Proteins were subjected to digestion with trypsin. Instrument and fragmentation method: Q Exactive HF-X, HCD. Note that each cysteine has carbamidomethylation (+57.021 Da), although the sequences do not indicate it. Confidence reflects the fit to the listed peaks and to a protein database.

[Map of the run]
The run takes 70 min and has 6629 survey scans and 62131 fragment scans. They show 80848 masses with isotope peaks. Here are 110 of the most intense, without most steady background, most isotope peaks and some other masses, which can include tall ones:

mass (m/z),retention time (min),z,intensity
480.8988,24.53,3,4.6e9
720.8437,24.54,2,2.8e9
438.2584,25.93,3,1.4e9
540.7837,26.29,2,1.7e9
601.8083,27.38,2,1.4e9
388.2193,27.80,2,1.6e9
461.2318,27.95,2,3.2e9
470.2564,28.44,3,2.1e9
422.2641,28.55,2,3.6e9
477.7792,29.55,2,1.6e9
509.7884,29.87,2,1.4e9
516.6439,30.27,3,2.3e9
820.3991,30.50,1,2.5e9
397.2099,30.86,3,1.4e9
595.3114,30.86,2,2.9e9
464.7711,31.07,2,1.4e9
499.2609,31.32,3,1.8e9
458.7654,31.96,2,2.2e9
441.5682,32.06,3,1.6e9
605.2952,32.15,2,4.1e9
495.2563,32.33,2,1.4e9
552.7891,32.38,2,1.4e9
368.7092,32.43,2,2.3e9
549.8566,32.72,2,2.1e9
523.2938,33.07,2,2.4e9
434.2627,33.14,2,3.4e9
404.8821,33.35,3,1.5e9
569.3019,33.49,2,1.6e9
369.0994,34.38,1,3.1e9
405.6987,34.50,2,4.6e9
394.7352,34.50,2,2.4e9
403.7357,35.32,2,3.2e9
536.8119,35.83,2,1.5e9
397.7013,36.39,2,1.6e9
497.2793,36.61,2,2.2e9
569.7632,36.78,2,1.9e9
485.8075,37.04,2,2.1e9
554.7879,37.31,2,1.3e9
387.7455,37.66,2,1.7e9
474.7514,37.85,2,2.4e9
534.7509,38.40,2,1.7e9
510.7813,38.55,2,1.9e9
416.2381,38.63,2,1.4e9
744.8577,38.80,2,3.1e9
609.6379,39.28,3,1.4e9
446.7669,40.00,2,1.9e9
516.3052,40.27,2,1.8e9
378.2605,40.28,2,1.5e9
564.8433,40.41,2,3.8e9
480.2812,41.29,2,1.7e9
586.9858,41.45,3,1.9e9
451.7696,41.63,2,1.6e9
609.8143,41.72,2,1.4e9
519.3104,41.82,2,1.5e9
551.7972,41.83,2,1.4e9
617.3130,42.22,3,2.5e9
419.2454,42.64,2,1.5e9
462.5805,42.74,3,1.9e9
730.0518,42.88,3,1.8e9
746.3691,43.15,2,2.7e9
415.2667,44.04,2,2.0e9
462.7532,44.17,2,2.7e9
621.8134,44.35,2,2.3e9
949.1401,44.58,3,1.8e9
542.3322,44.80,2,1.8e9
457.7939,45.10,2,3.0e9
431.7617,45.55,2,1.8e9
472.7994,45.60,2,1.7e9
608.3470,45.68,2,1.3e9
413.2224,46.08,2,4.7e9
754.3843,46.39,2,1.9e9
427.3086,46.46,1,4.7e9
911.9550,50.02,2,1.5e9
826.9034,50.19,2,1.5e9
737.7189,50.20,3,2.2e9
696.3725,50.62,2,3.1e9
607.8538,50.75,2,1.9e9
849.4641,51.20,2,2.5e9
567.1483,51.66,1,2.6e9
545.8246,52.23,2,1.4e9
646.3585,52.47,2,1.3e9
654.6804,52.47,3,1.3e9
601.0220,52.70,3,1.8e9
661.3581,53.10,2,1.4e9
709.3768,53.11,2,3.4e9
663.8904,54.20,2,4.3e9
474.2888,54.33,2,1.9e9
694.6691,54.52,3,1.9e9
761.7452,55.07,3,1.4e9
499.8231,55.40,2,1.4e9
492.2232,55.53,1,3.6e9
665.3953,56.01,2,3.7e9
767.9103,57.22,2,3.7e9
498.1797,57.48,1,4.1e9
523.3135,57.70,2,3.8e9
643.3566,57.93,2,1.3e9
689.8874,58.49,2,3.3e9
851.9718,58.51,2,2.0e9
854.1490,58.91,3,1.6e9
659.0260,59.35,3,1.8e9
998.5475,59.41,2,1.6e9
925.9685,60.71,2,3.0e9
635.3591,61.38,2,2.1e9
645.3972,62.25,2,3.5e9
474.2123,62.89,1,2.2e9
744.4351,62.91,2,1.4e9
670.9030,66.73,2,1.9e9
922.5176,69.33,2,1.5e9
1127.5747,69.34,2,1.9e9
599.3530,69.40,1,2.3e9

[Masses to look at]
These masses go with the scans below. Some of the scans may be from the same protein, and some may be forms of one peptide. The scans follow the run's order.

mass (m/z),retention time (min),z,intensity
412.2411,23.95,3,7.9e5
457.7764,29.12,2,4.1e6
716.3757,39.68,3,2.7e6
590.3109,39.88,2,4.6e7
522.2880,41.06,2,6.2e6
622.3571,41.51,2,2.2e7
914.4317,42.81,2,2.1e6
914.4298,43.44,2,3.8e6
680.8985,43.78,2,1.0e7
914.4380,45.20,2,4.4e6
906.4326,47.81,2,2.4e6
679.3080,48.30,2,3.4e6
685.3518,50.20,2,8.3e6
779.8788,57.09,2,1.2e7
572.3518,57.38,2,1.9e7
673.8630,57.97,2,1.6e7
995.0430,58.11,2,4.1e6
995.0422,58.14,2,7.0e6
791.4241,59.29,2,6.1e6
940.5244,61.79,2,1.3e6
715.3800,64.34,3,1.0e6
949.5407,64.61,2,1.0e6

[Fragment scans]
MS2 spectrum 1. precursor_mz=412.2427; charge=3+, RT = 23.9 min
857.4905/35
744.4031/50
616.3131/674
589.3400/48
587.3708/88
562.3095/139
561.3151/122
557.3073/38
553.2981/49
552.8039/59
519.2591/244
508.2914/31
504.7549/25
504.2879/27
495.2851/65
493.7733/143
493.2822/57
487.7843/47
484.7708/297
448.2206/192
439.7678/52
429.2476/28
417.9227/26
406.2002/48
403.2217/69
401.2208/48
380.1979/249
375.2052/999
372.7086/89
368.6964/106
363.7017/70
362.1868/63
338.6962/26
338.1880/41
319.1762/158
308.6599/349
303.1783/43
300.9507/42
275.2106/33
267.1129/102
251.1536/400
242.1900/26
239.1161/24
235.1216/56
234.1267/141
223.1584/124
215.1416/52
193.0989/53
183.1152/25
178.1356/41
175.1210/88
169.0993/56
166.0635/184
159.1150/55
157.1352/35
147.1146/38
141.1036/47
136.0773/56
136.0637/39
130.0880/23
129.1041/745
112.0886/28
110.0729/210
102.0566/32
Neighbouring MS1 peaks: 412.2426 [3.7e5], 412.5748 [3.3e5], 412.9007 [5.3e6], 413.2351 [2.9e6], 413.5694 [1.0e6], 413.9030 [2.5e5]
Assignment: LNEYKGNLKR 0.90
Protein: ATP-dependent protease subunit HslV (hslV, A0AAW9K8L6)
Assigned peaks:
immonium E: 102.0566
immonium R-NH3: 112.0886
immonium Y: 136.0773
y1: 175.1210
y7^2: 439.7678
y8-H2O^2: 495.2851
y8^2: 504.2879
y9-NH3^2: 552.8039
y9^2: 561.3151
y5: 587.3708
Looks chimeric with: LHELKPAEGSR (3+, m/z 412.90): b2 251.1536, y3 319.1762, b3 380.1979, y4 448.2206, b4 493.2822, y5 519.2591, y6 616.3131, y7 744.4031, y8 857.4905

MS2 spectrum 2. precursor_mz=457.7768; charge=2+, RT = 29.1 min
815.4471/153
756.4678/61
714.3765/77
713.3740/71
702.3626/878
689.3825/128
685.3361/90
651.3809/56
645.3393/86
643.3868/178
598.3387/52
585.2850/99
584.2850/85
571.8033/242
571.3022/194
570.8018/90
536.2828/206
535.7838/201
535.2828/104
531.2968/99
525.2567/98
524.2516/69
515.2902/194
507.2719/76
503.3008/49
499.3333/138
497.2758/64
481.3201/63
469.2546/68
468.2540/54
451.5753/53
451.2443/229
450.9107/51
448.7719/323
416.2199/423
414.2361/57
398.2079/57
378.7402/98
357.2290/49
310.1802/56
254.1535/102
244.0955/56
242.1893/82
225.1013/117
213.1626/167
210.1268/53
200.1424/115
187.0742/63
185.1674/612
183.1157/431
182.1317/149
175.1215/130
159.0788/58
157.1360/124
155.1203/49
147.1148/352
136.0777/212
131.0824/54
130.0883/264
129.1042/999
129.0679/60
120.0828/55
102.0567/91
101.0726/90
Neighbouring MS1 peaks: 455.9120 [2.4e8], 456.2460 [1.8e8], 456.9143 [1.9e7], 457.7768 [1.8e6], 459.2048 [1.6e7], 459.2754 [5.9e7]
Assignment: GTIKVPGDK 0.99
Protein: 3-phosphoshikimate 1-carboxyvinyltransferase (aroA, A0AAW9JVI0)
Assigned peaks:
y1-H2O: 129.1042
y1-NH3: 130.0883
a2: 131.0824
y1: 147.1148
b2: 159.0788
b3-H2O: 254.1535
y7^2: 378.7402
y4-H2O: 398.2079
y4: 416.2199
parent-H2O^2: 448.7719
b5-H2O: 481.3201
y5-H2O: 497.2758
b5: 499.3333
y5: 515.2902
y6: 643.3868
y7: 756.4678
Looks chimeric with: VLGNGAVER (2+, m/z 457.76): y1 175.1215, b2 213.1626, y5 531.2968, y6 645.3393, y7 702.3626, y8 815.4471

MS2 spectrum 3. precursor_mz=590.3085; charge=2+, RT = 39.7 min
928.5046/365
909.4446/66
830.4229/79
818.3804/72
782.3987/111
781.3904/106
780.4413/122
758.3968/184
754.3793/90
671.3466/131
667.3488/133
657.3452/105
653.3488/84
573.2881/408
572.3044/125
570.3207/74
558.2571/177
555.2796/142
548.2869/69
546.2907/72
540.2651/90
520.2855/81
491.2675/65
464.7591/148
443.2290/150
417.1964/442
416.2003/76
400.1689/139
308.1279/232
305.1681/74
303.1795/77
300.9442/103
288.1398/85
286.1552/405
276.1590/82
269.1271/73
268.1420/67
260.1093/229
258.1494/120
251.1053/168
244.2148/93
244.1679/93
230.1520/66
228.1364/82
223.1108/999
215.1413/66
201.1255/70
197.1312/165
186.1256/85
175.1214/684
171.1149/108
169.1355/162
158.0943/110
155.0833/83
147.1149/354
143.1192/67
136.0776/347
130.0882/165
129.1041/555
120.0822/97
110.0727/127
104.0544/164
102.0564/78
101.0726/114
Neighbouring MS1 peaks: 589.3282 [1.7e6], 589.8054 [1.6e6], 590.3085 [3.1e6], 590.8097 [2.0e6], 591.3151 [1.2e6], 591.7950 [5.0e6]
Assignment: SYGLTHMIEK picked at isotope +1 0.99
Protein: histidine kinase (RAK27_08880, A0AAW9JVW3)
Assigned peaks:
immonium E: 102.0564
immonium M: 104.0544
immonium H: 110.0727
y1-H2O: 129.1041
y1-NH3: 130.0882
immonium Y: 136.0776
y1: 147.1149
a2: 223.1108
b2: 251.1053
y2-H2O: 258.1494
y2: 276.1590
b3: 308.1279
b8-H2O^2: 443.2290
y8^2: 464.7591
y4: 520.2855
y9^2: 546.2907
y5: 657.3452
y6: 758.3968
y8: 928.5046

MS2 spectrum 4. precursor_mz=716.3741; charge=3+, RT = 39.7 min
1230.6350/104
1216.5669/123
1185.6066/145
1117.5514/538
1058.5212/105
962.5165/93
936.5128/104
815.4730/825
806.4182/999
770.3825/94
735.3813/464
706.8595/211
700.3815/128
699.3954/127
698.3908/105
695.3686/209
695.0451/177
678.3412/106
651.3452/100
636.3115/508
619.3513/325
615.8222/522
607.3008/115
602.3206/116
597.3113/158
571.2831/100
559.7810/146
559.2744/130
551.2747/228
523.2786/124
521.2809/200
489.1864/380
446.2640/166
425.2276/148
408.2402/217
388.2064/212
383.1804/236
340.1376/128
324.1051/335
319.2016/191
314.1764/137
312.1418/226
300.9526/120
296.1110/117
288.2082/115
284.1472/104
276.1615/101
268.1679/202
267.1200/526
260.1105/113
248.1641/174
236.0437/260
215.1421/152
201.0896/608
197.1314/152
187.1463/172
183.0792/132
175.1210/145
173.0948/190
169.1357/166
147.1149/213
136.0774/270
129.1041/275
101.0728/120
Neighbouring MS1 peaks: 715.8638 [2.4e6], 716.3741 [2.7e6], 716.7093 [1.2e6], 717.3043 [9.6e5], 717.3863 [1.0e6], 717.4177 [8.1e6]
Assignment: GTTSLHPISYQM[Oxidation]PVSSAQVK 0.60
Protein: 3-phosphoshikimate 1-carboxyvinyltransferase (aroA, A0AAW9JVI0), if the peptide is right
Assigned peaks:
immonium Q: 101.0728
y1-H2O: 129.1041
immonium Y: 136.0774
y1: 147.1149
y8^2: 408.2402
b6: 597.3113
y6-NH3: 602.3206
y6: 619.3513
parent-CH4SO^3: 695.0451
y8: 815.4730
y9: 962.5165
b11: 1185.6066

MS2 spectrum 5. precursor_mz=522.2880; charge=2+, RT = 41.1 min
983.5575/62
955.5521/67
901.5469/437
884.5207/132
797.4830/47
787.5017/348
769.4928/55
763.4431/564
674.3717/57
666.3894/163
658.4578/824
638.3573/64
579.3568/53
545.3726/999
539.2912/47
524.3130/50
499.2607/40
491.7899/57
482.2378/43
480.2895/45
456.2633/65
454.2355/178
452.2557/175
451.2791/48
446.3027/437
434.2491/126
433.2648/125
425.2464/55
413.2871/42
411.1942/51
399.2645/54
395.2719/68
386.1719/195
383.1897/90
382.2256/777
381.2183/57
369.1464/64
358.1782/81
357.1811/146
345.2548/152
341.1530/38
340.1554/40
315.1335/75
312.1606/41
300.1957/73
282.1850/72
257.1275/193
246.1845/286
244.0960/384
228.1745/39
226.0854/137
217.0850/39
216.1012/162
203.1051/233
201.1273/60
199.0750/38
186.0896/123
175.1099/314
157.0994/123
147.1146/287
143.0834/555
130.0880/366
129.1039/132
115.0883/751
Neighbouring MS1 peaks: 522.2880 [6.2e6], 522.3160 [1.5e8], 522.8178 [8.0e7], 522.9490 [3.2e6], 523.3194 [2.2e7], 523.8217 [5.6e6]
Assignment: unidentified

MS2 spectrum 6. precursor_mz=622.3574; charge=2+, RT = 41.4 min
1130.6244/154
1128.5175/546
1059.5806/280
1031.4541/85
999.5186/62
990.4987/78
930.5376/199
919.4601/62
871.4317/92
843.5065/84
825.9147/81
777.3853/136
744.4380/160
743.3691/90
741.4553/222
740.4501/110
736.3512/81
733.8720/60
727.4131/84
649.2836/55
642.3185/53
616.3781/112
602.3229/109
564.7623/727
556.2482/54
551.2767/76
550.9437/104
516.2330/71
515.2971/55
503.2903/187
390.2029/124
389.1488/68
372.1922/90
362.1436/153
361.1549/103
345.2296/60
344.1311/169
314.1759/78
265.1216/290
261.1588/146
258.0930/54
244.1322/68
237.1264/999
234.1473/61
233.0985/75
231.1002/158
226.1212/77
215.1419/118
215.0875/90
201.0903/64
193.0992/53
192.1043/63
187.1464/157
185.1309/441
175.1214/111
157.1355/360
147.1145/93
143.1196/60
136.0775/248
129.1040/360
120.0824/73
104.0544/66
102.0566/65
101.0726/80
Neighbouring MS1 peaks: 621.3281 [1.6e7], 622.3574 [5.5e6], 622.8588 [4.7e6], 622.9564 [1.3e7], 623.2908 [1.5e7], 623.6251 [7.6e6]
Assignment: IAESVQIIENK 0.99
Protein: Probable septum site-determining protein MinC (minC, A0AAW9KAT5)
Assigned peaks:
immonium Q: 101.0726
immonium E: 102.0566
y1-H2O: 129.1040
y1: 147.1145
a2: 157.1355
b2: 185.1309
y2-NH3: 244.1322
y2: 261.1588
b3: 314.1759
y3-H2O: 372.1922
y3: 390.2029
y4: 503.2903
y5: 616.3781
y6-NH3: 727.4131
y6: 744.4380
y7: 843.5065
y8: 930.5376
y9: 1059.5806
y10: 1130.6244
Looks chimeric with: TYMTELPCQTCHGLR (3+, m/z 622.96): y1 175.1214, b2 265.1216, y3 345.2296, y5 642.3185, y6 743.3691, y7 871.4317, y9 1128.5175

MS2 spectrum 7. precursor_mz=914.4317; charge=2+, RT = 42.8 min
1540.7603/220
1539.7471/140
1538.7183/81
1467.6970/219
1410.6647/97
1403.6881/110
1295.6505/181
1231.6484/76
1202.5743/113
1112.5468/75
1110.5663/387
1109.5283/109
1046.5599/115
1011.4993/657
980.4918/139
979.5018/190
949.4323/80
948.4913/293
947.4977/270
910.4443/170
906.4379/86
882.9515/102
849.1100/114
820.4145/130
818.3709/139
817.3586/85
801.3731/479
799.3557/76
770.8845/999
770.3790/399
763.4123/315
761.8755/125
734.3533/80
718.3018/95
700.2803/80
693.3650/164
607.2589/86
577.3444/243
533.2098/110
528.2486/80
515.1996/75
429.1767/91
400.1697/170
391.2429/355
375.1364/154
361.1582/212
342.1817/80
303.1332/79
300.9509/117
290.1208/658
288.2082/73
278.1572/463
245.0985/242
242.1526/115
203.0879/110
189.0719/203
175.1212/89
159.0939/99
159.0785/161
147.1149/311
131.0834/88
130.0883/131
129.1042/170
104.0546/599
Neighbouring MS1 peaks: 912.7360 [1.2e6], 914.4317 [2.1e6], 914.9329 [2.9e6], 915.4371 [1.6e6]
Assignment: SAMAGDGQVTM[Oxidation]GESVIMK 0.99
Protein: ATP-dependent protease subunit HslV (hslV, A0AAW9K8L6)
Assigned peaks:
immonium M: 104.0546
y1-H2O: 129.1042
y1-NH3: 130.0883
a2: 131.0834
y1: 147.1149
b2: 159.0785
internal AM: 203.0879
y2: 278.1572
b3: 290.1208
b4: 361.1582
internal MAGD: 375.1364
y3: 391.2429
b5-H2O: 400.1697
b6-H2O: 515.1996
b6: 533.2098
y5: 577.3444
b8-H2O: 700.2803
y14^2: 734.3533
y7: 763.4123
b9-H2O: 799.3557
b9: 817.3586
y8: 910.4443
y9-CH4SO: 947.4977
y9: 1011.4993
y10: 1110.5663
y12-CH4SO: 1231.6484
y12: 1295.6505
y14: 1467.6970

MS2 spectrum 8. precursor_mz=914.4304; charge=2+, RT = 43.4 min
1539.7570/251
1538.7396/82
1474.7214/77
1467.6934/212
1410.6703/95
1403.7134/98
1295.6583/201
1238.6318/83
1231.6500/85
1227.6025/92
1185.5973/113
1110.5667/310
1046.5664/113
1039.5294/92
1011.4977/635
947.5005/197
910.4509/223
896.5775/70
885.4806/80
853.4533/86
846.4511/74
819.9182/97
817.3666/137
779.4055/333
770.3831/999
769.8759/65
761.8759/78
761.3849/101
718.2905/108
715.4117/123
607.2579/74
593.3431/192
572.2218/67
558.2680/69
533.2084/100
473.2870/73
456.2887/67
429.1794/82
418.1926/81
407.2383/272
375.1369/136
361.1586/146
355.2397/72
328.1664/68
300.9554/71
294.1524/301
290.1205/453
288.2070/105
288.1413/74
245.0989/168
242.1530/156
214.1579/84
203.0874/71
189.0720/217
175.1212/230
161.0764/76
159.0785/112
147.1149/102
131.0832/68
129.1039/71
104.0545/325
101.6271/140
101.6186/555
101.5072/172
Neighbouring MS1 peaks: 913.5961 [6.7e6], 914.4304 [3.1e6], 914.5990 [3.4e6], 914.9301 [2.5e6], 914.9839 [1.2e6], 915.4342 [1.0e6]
The same precursor as scan 7. A modification may sit on another residue here, which would move the fragments between the two sites. Shared peaks include scan 7's b6, b9, y1, y8, y9, y10, y12 and y14.
Assignment: SAMAGDGQVTMGESVIM[Oxidation]K 0.99
Protein: ATP-dependent protease subunit HslV (hslV, A0AAW9K8L6)
Assigned peaks:
immonium M: 104.0545
y1-H2O: 129.1039
a2: 131.0832
y1: 147.1149
b2: 159.0785
internal MG-CO: 161.0764
internal MG: 189.0720
internal AM: 203.0874
b3: 290.1205
y2: 294.1524
b4: 361.1586
internal MAGD: 375.1369
y3: 407.2383
b6: 533.2084
b7-H2O: 572.2218
y5: 593.3431
y7-CH4SO: 715.4117
b8: 718.2905
y15^2: 769.8759
y7: 779.4055
b9: 817.3666
y8-CH4SO: 846.4511
y8: 910.4509
y9-CH4SO: 947.5005
y9: 1011.4977
y10-CH4SO: 1046.5664
y10: 1110.5667
y12-CH4SO: 1231.6500
y11: 1238.6318
y12: 1295.6583
y13: 1410.6703
y14: 1467.6934
y15: 1538.7396

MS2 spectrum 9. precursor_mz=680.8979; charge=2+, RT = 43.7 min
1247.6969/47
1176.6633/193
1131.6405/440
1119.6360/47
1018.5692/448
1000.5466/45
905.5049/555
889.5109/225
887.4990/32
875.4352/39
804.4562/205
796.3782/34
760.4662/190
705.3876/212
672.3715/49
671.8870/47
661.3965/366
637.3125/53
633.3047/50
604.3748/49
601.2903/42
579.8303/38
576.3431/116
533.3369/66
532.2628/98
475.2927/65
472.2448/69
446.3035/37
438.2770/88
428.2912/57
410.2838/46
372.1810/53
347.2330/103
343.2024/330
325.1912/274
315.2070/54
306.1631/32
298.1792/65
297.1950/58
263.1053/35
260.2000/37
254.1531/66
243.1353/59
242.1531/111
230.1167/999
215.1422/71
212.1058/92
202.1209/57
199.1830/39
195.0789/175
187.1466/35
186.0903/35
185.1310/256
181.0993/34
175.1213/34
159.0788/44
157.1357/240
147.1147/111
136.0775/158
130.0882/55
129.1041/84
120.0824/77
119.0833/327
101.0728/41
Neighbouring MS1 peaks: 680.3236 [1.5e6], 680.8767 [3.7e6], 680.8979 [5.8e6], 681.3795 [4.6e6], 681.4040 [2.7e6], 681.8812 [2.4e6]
Assignment: LAGTITVETSQLK 0.99
Protein: 3-phosphoshikimate 1-carboxyvinyltransferase (aroA, A0AAW9JVI0)
Assigned peaks:
immonium Q: 101.0728
y1-H2O: 129.1041
y1-NH3: 130.0882
y1: 147.1147
a2: 157.1357
internal GT: 159.0788
b2: 185.1310
internal TI-CO: 187.1466
internal AGT-H2O: 212.1058
internal TI: 215.1422
internal AGT: 230.1167
b3: 242.1531
y2: 260.2000
a4: 315.2070
b4-H2O: 325.1912
b4: 343.2024
b5-H2O: 438.2770
y4: 475.2927
y5: 576.3431
y11-H2O^2: 579.8303
parent-H2O^2: 671.8870
y6: 705.3876
y7: 804.4562
y8-H2O: 887.4990
y8: 905.5049
y10: 1119.6360
y11: 1176.6633
y12: 1247.6969

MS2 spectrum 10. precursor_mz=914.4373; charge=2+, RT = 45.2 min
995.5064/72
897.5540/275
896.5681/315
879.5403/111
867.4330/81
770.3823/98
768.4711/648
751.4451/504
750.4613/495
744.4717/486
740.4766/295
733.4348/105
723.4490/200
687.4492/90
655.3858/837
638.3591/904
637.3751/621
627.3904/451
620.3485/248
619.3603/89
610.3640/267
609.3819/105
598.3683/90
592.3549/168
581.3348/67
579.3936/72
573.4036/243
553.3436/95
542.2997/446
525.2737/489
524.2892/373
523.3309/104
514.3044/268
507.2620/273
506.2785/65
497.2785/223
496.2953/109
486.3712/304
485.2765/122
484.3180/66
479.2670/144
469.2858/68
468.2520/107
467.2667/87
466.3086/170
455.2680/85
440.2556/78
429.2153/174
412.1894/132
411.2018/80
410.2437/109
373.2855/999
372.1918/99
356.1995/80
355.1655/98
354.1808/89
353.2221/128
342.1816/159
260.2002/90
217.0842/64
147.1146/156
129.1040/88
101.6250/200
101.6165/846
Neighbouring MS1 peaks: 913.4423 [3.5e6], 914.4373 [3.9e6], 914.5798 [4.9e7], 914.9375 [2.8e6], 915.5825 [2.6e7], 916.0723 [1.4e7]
Assignment: SAMAGDGQVTM[Oxidation]GESVIMK 0.25; or SAMAGDGQVTMGESVIM[Oxidation]K 0.20; or SAM[Oxidation]AGDGQVTMGESVIMK 0.15
The peaks do not settle the modification site.
Protein: ATP-dependent protease subunit HslV (hslV, A0AAW9K8L6), if the peptide is right
Assigned peaks, taking the likeliest candidate:
y1-H2O: 129.1040
y1: 147.1146

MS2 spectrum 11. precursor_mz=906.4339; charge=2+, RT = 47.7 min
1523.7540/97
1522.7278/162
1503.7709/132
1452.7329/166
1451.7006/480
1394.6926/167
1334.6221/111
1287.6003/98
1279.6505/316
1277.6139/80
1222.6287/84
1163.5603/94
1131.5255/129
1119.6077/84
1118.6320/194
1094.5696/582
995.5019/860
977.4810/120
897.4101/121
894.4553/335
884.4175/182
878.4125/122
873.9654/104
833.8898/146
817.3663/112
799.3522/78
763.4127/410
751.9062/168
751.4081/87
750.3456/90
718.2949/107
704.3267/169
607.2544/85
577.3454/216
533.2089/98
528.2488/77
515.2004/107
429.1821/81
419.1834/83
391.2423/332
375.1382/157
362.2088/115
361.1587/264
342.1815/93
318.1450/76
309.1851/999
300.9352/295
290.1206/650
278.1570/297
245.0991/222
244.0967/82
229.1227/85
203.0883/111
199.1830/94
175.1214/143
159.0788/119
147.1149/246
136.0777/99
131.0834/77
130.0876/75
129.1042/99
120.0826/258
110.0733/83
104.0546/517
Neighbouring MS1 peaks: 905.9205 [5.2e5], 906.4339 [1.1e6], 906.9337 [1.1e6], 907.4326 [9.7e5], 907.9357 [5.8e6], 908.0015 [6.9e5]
Compared with scan 8, the neutral mass is about 15.99 Da lighter. Recurring here: that scan's b2, b3, b4, b6, b8, b9 and y1. Moved by the same mass: that scan's y2 to 278.1570, y3 to 391.2423, y5 to 577.3454, y7 to 763.4127, y8 to 894.4553.
Assignment: SAMAGDGQVTMGESVIMK 0.99
Protein: ATP-dependent protease subunit HslV (hslV, A0AAW9K8L6)
Assigned peaks:
immonium M: 104.0546
y1-H2O: 129.1042
y1-NH3: 130.0876
a2: 131.0834
y1: 147.1149
b2: 159.0788
internal AM: 203.0883
internal AGD: 244.0967
y2: 278.1570
b3: 290.1206
b4: 361.1587
internal MAGD: 375.1382
y3: 391.2423
b6-H2O: 515.2004
b6: 533.2089
y5: 577.3454
b8: 718.2949
y7: 763.4127
b9-H2O: 799.3522
b9: 817.3663
y8: 894.4553
y9: 995.5019
y10: 1094.5696
y11: 1222.6287
y12: 1279.6505
y13: 1394.6926
y14: 1451.7006
y15: 1522.7278
Looks chimeric with: EVSYGNWVQCEVSQK (2+, m/z 906.92): b2 229.1227, y3 362.2088, y7 878.4125, y8 977.4810, y9 1163.5603, y10 1277.6139

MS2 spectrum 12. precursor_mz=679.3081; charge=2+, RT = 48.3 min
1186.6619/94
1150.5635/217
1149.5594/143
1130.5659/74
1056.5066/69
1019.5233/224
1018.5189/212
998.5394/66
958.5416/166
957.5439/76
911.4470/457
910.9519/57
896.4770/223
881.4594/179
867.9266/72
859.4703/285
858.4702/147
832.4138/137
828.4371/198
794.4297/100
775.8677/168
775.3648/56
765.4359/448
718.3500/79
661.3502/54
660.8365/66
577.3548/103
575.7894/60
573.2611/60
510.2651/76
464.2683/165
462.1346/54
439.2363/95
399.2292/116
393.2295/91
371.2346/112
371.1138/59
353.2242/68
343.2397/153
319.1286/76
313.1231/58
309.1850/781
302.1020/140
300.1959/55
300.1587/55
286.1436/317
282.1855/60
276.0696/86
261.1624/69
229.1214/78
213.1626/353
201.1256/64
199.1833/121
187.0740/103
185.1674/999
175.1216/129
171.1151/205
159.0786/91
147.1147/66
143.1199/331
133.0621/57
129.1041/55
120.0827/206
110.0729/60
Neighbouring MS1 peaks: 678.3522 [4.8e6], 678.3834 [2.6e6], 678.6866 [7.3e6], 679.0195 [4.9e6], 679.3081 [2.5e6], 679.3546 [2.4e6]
Assignment: ADDCMSTIAAFR 0.99
Protein: 3-phosphoshikimate 1-carboxyvinyltransferase (aroA, A0AAW9JVI0)
Assigned peaks:
immonium F: 120.0827
a2: 159.0786
y1: 175.1216
b2: 187.0740
b3: 302.1020
y3: 393.2295
b4: 462.1346
y4: 464.2683
y5: 577.3548
y7: 765.4359
y8: 896.4770
y9: 1056.5066
Looks chimeric with: LVSAIDDAVMHSGQAVYTR (3+, m/z 678.35): b2 213.1626, b3 300.1959, b4 371.2346, y3 439.2363, y7 794.4297, y8 881.4594, y9 1018.5189, y10 1149.5594

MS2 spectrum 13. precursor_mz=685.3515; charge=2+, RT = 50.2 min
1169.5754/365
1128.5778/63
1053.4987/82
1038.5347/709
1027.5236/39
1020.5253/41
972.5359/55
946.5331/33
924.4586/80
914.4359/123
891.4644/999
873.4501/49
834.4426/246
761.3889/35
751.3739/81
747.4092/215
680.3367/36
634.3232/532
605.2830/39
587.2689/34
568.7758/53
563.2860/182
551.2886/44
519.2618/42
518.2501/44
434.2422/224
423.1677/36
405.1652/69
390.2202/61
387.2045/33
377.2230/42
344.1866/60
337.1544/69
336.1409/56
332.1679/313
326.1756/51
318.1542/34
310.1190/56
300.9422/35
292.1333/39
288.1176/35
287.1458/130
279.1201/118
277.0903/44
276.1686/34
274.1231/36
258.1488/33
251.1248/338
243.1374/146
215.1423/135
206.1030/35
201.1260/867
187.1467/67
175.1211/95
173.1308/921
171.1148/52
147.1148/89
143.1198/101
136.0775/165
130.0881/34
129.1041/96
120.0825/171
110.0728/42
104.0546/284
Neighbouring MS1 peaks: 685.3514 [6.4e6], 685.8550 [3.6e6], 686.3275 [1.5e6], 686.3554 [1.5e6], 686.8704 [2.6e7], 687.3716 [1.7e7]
Assignment: SIMFGSIAEGTTR 0.99
Protein: 3-phosphoshikimate 1-carboxyvinyltransferase (aroA, A0AAW9JVI0)
Assigned peaks:
immonium M: 104.0546
immonium F: 120.0825
a2: 173.1308
y1: 175.1211
b2: 201.1260
internal MF-CO: 251.1248
internal GSI: 258.1488
internal FGS-H2O: 274.1231
y2: 276.1686
internal MF: 279.1201
internal FGS: 292.1333
b3: 332.1679
internal MFG: 336.1409
y3: 377.2230
y4: 434.2422
b5-H2O: 518.2501
y5: 563.2860
b6-H2O: 605.2830
y6: 634.3232
y7: 747.4092
y8: 834.4426
y9-H2O: 873.4501
y9: 891.4644
y10-H2O: 1020.5253
y10: 1038.5347
y11: 1169.5754
Looks chimeric with: LETLYAEFQEK (2+, m/z 685.85): y1 147.1148, b2 243.1374, b3 344.1866, y4 551.2886, y5 680.3367, y6 751.3739, y7 914.4359, y8 1027.5236, y9 1128.5778

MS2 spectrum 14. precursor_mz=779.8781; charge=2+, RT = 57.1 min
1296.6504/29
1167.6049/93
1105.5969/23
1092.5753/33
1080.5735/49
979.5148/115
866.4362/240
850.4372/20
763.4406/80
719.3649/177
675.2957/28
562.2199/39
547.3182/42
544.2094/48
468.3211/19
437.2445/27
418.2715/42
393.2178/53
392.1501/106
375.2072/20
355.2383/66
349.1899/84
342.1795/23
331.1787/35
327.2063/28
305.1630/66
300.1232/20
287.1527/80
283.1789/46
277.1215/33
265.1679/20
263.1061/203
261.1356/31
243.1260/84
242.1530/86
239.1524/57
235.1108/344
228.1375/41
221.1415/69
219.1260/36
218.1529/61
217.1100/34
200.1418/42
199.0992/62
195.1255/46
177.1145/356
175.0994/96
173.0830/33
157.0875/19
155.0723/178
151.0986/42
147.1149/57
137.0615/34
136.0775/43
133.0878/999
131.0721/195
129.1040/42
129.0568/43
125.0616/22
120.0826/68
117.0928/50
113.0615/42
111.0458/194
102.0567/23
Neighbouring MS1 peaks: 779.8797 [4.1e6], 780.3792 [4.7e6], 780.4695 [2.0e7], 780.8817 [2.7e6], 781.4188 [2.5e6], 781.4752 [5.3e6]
Assignment: DFESTLFGDESIAK 0.99
Protein: 3-phosphoshikimate 1-carboxyvinyltransferase (aroA, A0AAW9JVI0)
Assigned peaks:
immonium E: 102.0567
immonium F: 120.0826
y1-H2O: 129.1040
y1: 147.1149
y2-H2O: 200.1418
y2: 218.1529
a2: 235.1108
b2: 263.1061
b3: 392.1501
y4: 418.2715
y5: 547.3182
b5-H2O: 562.2199
y7: 719.3649
y8: 866.4362
y9: 979.5148
y10: 1080.5735
y11: 1167.6049
y12: 1296.6504

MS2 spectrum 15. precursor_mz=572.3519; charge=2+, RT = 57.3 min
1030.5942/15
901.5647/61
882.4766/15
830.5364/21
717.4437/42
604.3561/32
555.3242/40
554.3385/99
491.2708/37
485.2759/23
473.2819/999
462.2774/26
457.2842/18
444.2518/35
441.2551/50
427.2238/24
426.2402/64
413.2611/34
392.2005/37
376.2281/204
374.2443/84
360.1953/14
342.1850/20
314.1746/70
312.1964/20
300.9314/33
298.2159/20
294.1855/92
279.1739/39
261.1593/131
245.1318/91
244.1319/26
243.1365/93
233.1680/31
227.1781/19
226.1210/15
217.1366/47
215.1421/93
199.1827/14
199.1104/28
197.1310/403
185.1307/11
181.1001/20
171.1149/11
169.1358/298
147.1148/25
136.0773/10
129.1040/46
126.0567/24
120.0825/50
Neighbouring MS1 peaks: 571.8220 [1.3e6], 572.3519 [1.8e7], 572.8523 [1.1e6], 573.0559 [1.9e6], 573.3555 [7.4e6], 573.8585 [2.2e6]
Assignment: LEALLIVMNK 0.99
Protein: ATP-dependent protease subunit HslV (hslV, A0AAW9K8L6)
Assigned peaks:
y1-H2O: 129.1040
y1: 147.1148
a2: 215.1421
b2: 243.1365
y2-NH3: 244.1319
y2: 261.1593
b3: 314.1746
y3: 392.2005
y4: 491.2708
y5: 604.3561
y6: 717.4437
y8: 901.5647

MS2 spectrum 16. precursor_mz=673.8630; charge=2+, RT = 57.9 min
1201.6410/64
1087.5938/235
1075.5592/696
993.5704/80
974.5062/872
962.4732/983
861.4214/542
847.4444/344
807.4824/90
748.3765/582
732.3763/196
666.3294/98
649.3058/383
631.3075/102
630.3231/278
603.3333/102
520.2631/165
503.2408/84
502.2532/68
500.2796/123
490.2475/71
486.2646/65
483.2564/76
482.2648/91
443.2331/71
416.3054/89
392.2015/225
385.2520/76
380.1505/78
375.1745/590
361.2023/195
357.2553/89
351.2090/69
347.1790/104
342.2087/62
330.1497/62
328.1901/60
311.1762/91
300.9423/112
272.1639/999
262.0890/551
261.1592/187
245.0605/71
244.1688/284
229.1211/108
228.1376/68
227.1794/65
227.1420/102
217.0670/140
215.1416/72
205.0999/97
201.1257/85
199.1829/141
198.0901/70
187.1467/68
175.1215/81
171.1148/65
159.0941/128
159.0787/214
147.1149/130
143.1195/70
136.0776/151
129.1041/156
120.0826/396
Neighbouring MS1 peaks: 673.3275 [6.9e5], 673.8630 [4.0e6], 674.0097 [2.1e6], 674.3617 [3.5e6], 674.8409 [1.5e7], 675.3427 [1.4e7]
Assignment: TGIIDVVEQMGGK 0.99
Protein: 3-phosphoshikimate 1-carboxyvinyltransferase (aroA, A0AAW9JVI0)
Assigned peaks:
y1-H2O: 129.1041
internal GI-CO: 143.1195
y1: 147.1149
b2: 159.0787
internal GI: 171.1148
internal II-CO: 199.1829
internal ID-CO: 201.1257
internal II: 227.1794
internal ID: 229.1211
a3: 244.1688
y3: 261.1592
b3: 272.1639
internal IDV: 328.1901
internal IID: 342.2087
a4: 357.2553
y4-NH3: 375.1745
b4: 385.2520
y4: 392.2015
b5-H2O: 482.2648
b5: 500.2796
y5: 520.2631
y6: 649.3058
y7: 748.3765
y8: 847.4444
y9: 962.4732
y10: 1075.5592
Looks chimeric with: M[Oxidation]NIIEELEWR (2+, m/z 674.84): y1 175.1215, b2 262.0890, y2 361.2023, y3 490.2475, y4 603.3333, y5 732.3763, y6 861.4214, y7 974.5062, y8 1087.5938, y9 1201.6410

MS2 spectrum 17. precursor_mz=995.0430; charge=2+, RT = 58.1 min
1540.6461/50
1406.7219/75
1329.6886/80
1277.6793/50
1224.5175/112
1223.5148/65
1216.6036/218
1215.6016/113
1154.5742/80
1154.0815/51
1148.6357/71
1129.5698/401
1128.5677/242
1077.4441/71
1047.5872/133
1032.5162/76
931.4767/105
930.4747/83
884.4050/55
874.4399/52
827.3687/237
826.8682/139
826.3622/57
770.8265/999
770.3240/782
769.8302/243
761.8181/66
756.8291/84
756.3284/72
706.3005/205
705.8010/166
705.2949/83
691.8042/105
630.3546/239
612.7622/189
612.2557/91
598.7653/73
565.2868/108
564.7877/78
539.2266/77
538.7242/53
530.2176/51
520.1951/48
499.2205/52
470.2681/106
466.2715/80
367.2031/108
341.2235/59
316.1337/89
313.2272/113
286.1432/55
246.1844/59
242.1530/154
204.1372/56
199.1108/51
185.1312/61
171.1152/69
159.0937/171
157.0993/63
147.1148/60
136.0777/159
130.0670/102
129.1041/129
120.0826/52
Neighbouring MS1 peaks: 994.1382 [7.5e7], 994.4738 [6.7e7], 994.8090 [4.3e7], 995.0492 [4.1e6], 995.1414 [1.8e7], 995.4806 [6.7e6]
Assignment: ALGVEIEETPEEIIVYGK 0.90
Protein: 3-phosphoshikimate 1-carboxyvinyltransferase (aroA, A0AAW9JVI0)
Assigned peaks:
y1-H2O: 129.1041
immonium Y: 136.0777
y1: 147.1148
b2: 185.1312
y2: 204.1372
b3: 242.1530
a4: 313.2272
b4: 341.2235
y3: 367.2031
y4: 466.2715
b5: 470.2681
y9: 1047.5872
y10: 1148.6357
y11: 1277.6793
y12: 1406.7219

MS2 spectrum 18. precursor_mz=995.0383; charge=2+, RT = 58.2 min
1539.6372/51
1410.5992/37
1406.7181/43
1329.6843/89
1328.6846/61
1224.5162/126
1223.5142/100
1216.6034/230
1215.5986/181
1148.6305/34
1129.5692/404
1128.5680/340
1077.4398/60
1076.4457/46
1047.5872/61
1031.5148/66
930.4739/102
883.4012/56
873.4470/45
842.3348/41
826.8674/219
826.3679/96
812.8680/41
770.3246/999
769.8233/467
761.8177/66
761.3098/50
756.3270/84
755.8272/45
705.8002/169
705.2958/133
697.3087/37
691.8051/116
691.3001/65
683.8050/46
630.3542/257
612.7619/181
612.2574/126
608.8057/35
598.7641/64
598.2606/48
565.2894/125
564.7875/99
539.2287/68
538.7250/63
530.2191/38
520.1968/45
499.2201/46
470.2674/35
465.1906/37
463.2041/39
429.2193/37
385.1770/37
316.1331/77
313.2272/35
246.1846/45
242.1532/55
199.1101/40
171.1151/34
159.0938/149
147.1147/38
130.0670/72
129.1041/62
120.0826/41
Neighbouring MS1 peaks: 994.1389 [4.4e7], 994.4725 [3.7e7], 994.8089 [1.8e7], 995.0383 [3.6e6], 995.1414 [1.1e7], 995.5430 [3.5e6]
The same precursor as scan 17 and at about the same time. Shared peaks include that scan's b3, b5, y1, y9, y10 and y12.
Assignment: ALGVEIEETPEEIIVYGK 0.90
Protein: 3-phosphoshikimate 1-carboxyvinyltransferase (aroA, A0AAW9JVI0)
Assigned peaks:
y1-H2O: 129.1041
y1: 147.1147
b3: 242.1532
b5: 470.2674
y9: 1047.5872
y10: 1148.6305
y12: 1406.7181

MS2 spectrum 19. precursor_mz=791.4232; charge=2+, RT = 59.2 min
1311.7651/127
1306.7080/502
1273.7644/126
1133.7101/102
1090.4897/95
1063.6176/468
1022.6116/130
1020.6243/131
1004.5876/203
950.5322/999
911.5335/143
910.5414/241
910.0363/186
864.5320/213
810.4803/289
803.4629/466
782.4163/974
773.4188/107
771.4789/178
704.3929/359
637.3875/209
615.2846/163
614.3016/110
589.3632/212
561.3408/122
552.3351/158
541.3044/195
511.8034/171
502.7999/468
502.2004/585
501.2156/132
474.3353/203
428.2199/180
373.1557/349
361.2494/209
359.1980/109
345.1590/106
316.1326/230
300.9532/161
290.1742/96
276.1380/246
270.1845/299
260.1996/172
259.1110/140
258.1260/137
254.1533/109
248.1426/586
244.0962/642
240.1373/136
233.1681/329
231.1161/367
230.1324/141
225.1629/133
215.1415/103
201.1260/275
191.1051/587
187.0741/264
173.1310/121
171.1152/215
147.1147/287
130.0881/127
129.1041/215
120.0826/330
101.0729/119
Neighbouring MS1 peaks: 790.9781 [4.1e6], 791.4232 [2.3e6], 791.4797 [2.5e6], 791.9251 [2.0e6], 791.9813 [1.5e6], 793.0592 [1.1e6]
Assignment: QFGGEIFVDDLTIK 0.99
Protein: 3-phosphoshikimate 1-carboxyvinyltransferase (aroA, A0AAW9JVI0)
Assigned peaks:
a1: 101.0729
immonium F: 120.0826
y1-H2O: 129.1041
y1-NH3: 130.0881
y1: 147.1147
internal GE: 187.0741
internal LT: 215.1415
internal GGE: 244.0962
a2: 248.1426
b2-H2O: 258.1260
b2-NH3: 259.1110
y2: 260.1996
b2: 276.1380
b3-NH3: 316.1326
y3: 361.2494
b4-NH3: 373.1557
y4: 474.3353
b5-H2O: 501.2156
b5-NH3: 502.2004
y5: 589.3632
b6-H2O: 614.3016
b6-NH3: 615.2846
y6: 704.3929
parent-H2O^2: 782.4163
y7: 803.4629
y8: 950.5322
y9: 1063.6176
b10-H2O: 1090.4897
y12: 1306.7080

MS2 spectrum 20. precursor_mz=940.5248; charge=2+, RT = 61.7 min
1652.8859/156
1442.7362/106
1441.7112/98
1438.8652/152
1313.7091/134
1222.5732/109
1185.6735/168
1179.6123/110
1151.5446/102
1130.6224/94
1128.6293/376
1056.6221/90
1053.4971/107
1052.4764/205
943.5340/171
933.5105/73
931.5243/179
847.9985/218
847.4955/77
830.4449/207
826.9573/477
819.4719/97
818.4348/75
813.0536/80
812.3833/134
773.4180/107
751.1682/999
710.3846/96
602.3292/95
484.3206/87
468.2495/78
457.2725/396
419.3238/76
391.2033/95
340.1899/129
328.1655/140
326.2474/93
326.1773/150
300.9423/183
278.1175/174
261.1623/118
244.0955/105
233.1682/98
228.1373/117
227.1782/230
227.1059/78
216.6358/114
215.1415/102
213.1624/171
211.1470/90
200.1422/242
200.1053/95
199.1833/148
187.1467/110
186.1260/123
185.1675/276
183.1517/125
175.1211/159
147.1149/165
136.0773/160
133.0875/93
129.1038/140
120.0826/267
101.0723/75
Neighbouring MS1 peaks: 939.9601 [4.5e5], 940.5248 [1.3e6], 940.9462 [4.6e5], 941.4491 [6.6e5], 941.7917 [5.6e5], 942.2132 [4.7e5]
Assignment: QVPLEQELIEVQEAVR 0.98
Protein: histidine kinase (RAK27_08880, A0AAW9JVW3)
Assigned peaks:
a1: 101.0723
y1: 175.1211
a2: 200.1422
b2: 228.1373
internal PLE: 340.1899
internal PLEQ: 468.2495
y5: 602.3292
y14-NH3^2: 818.4348
y14^2: 826.9573
y7: 830.4449
parent-H2O^2: 931.5243
y8: 943.5340
y9: 1056.6221
b10: 1179.6123
y10: 1185.6735
y11: 1313.7091
y12: 1442.7362
y14: 1652.8859

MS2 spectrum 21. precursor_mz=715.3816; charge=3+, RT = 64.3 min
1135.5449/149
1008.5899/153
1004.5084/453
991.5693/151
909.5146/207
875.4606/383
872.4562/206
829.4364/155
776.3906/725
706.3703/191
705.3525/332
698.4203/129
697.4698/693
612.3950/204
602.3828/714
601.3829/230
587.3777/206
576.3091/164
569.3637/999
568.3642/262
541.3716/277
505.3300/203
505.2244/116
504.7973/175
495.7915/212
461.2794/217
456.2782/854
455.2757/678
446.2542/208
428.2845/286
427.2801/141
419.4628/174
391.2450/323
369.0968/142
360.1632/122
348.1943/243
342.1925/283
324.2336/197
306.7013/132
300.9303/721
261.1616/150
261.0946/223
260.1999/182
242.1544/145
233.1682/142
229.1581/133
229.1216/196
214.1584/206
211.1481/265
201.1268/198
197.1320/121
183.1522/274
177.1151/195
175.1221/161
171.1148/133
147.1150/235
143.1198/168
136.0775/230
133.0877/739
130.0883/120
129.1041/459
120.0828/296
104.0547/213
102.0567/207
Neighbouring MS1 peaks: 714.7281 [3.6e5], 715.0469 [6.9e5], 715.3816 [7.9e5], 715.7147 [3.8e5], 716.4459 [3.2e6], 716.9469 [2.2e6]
Assignment: QIAKPIEEVMEVAEDLSNK picked at isotope +1 0.99
Protein: histidine kinase (RAK27_08880, A0AAW9JVW3)
Assigned peaks:
immonium E: 102.0567
immonium M: 104.0547
y1-H2O: 129.1041
y1-NH3: 130.0883
y1: 147.1150
a2: 214.1584
b2: 242.1544
b5-NH3^2: 261.1616
y3: 348.1943
internal EVM: 360.1632
b8-H2O^2: 446.2542
y4: 461.2794
b9-H2O^2: 495.7915
b9^2: 504.7973
y5: 576.3091
y6: 705.3525
y7: 776.3906
y8: 875.4606
b8: 909.5146
b9-NH3: 991.5693
y9: 1004.5084
b9: 1008.5899
y10: 1135.5449

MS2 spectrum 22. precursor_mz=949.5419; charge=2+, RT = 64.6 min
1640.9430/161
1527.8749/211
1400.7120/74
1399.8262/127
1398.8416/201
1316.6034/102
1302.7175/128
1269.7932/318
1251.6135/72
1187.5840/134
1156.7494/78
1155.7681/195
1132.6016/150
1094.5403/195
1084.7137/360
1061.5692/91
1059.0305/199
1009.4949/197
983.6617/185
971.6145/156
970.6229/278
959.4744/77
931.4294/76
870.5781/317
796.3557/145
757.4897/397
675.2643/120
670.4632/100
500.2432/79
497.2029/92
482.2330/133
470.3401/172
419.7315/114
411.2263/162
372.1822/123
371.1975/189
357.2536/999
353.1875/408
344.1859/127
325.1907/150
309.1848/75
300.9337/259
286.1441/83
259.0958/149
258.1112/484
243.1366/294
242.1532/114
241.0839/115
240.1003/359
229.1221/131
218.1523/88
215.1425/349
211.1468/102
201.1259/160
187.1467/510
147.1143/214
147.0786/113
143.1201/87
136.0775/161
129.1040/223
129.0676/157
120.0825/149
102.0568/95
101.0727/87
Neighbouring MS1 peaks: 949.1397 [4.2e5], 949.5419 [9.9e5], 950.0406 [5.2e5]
Assignment: EQLEENATLISSLLPLK 0.99
Protein: histidine kinase (RAK27_08880, A0AAW9JVW3)
Assigned peaks:
immonium Q: 101.0727
a1: 102.0568
y1-H2O: 129.1040
y1: 147.1143
internal TL-CO: 187.1467
internal IS: 201.1259
internal LP: 211.1468
internal TL: 215.1425
b2-H2O: 240.1003
b2-NH3: 241.0839
internal QL: 242.1532
internal LE: 243.1366
b2: 258.1112
internal EE: 259.0958
b3-H2O: 353.1875
y3: 357.2536
b3: 371.1975
internal LEE: 372.1822
y4: 470.3401
b4-H2O: 482.2330
b4: 500.2432
y6: 670.4632
y7: 757.4897
b7-H2O: 796.3557
y8: 870.5781
y9: 983.6617
y10: 1084.7137
y12: 1269.7932
y13: 1398.8416
y14: 1527.8749

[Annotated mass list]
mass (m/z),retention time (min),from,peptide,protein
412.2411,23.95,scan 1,LNEYKGNLKR,hslV
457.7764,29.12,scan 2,GTIKVPGDK,aroA
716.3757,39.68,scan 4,GTTSLHPISYQM[Oxidation]PVSSAQVK (uncertain),"aroA, if the peptide is right"
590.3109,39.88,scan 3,SYGLTHMIEK picked at isotope +1,histidine kinase (A0AAW9JVW3)
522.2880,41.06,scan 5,not assigned,-
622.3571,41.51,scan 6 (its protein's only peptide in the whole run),IAESVQIIENK,minC (rests on one peptide)
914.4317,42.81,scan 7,SAMAGDGQVTM[Oxidation]GESVIMK,hslV
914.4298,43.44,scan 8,SAMAGDGQVTMGESVIM[Oxidation]K,hslV
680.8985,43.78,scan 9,LAGTITVETSQLK,aroA
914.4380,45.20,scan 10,SAMAGDGQVTM[Oxidation]GESVIMK (only a guess),"hslV, if the peptide is right"
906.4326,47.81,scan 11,SAMAGDGQVTMGESVIMK,hslV
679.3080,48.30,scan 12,ADDCMSTIAAFR,aroA
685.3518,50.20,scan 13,SIMFGSIAEGTTR,aroA
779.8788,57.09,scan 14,DFESTLFGDESIAK,aroA
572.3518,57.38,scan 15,LEALLIVMNK,hslV
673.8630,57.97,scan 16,TGIIDVVEQMGGK,aroA
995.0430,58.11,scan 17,ALGVEIEETPEEIIVYGK,aroA
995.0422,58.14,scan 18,ALGVEIEETPEEIIVYGK,aroA
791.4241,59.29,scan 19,QFGGEIFVDDLTIK,aroA
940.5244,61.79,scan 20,QVPLEQELIEVQEAVR,histidine kinase (A0AAW9JVW3)
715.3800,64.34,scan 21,QIAKPIEEVMEVAEDLSNK picked at isotope +1,histidine kinase (A0AAW9JVW3)
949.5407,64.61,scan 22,EQLEENATLISSLLPLK,histidine kinase (A0AAW9JVW3)

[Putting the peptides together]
- Scans 1, 7, 8, 11 and 15: 3 peptides of ATP-dependent protease subunit HslV (hslV, A0AAW9K8L6). These scans cover residues 18-35, 71-80 and 98-107 of its 179 residues. Scan 10 may belong here too.
- Scans 2, 9, 12, 13, 14, 16, 17, 18 and 19: 8 peptides of 3-phosphoshikimate 1-carboxyvinyltransferase (aroA, A0AAW9JVI0). These scans cover residues 12-20, 26-38, 45-74, 106-119, 202-215, 263-275 and 288-300 of its 428 residues. Scan 4 may belong here too.
- Scans 3, 20, 21 and 22: 4 peptides of histidine kinase (RAK27_08880, A0AAW9JVW3). These scans cover residues 41-57, 193-211, 302-311 and 434-449 of its 589 residues.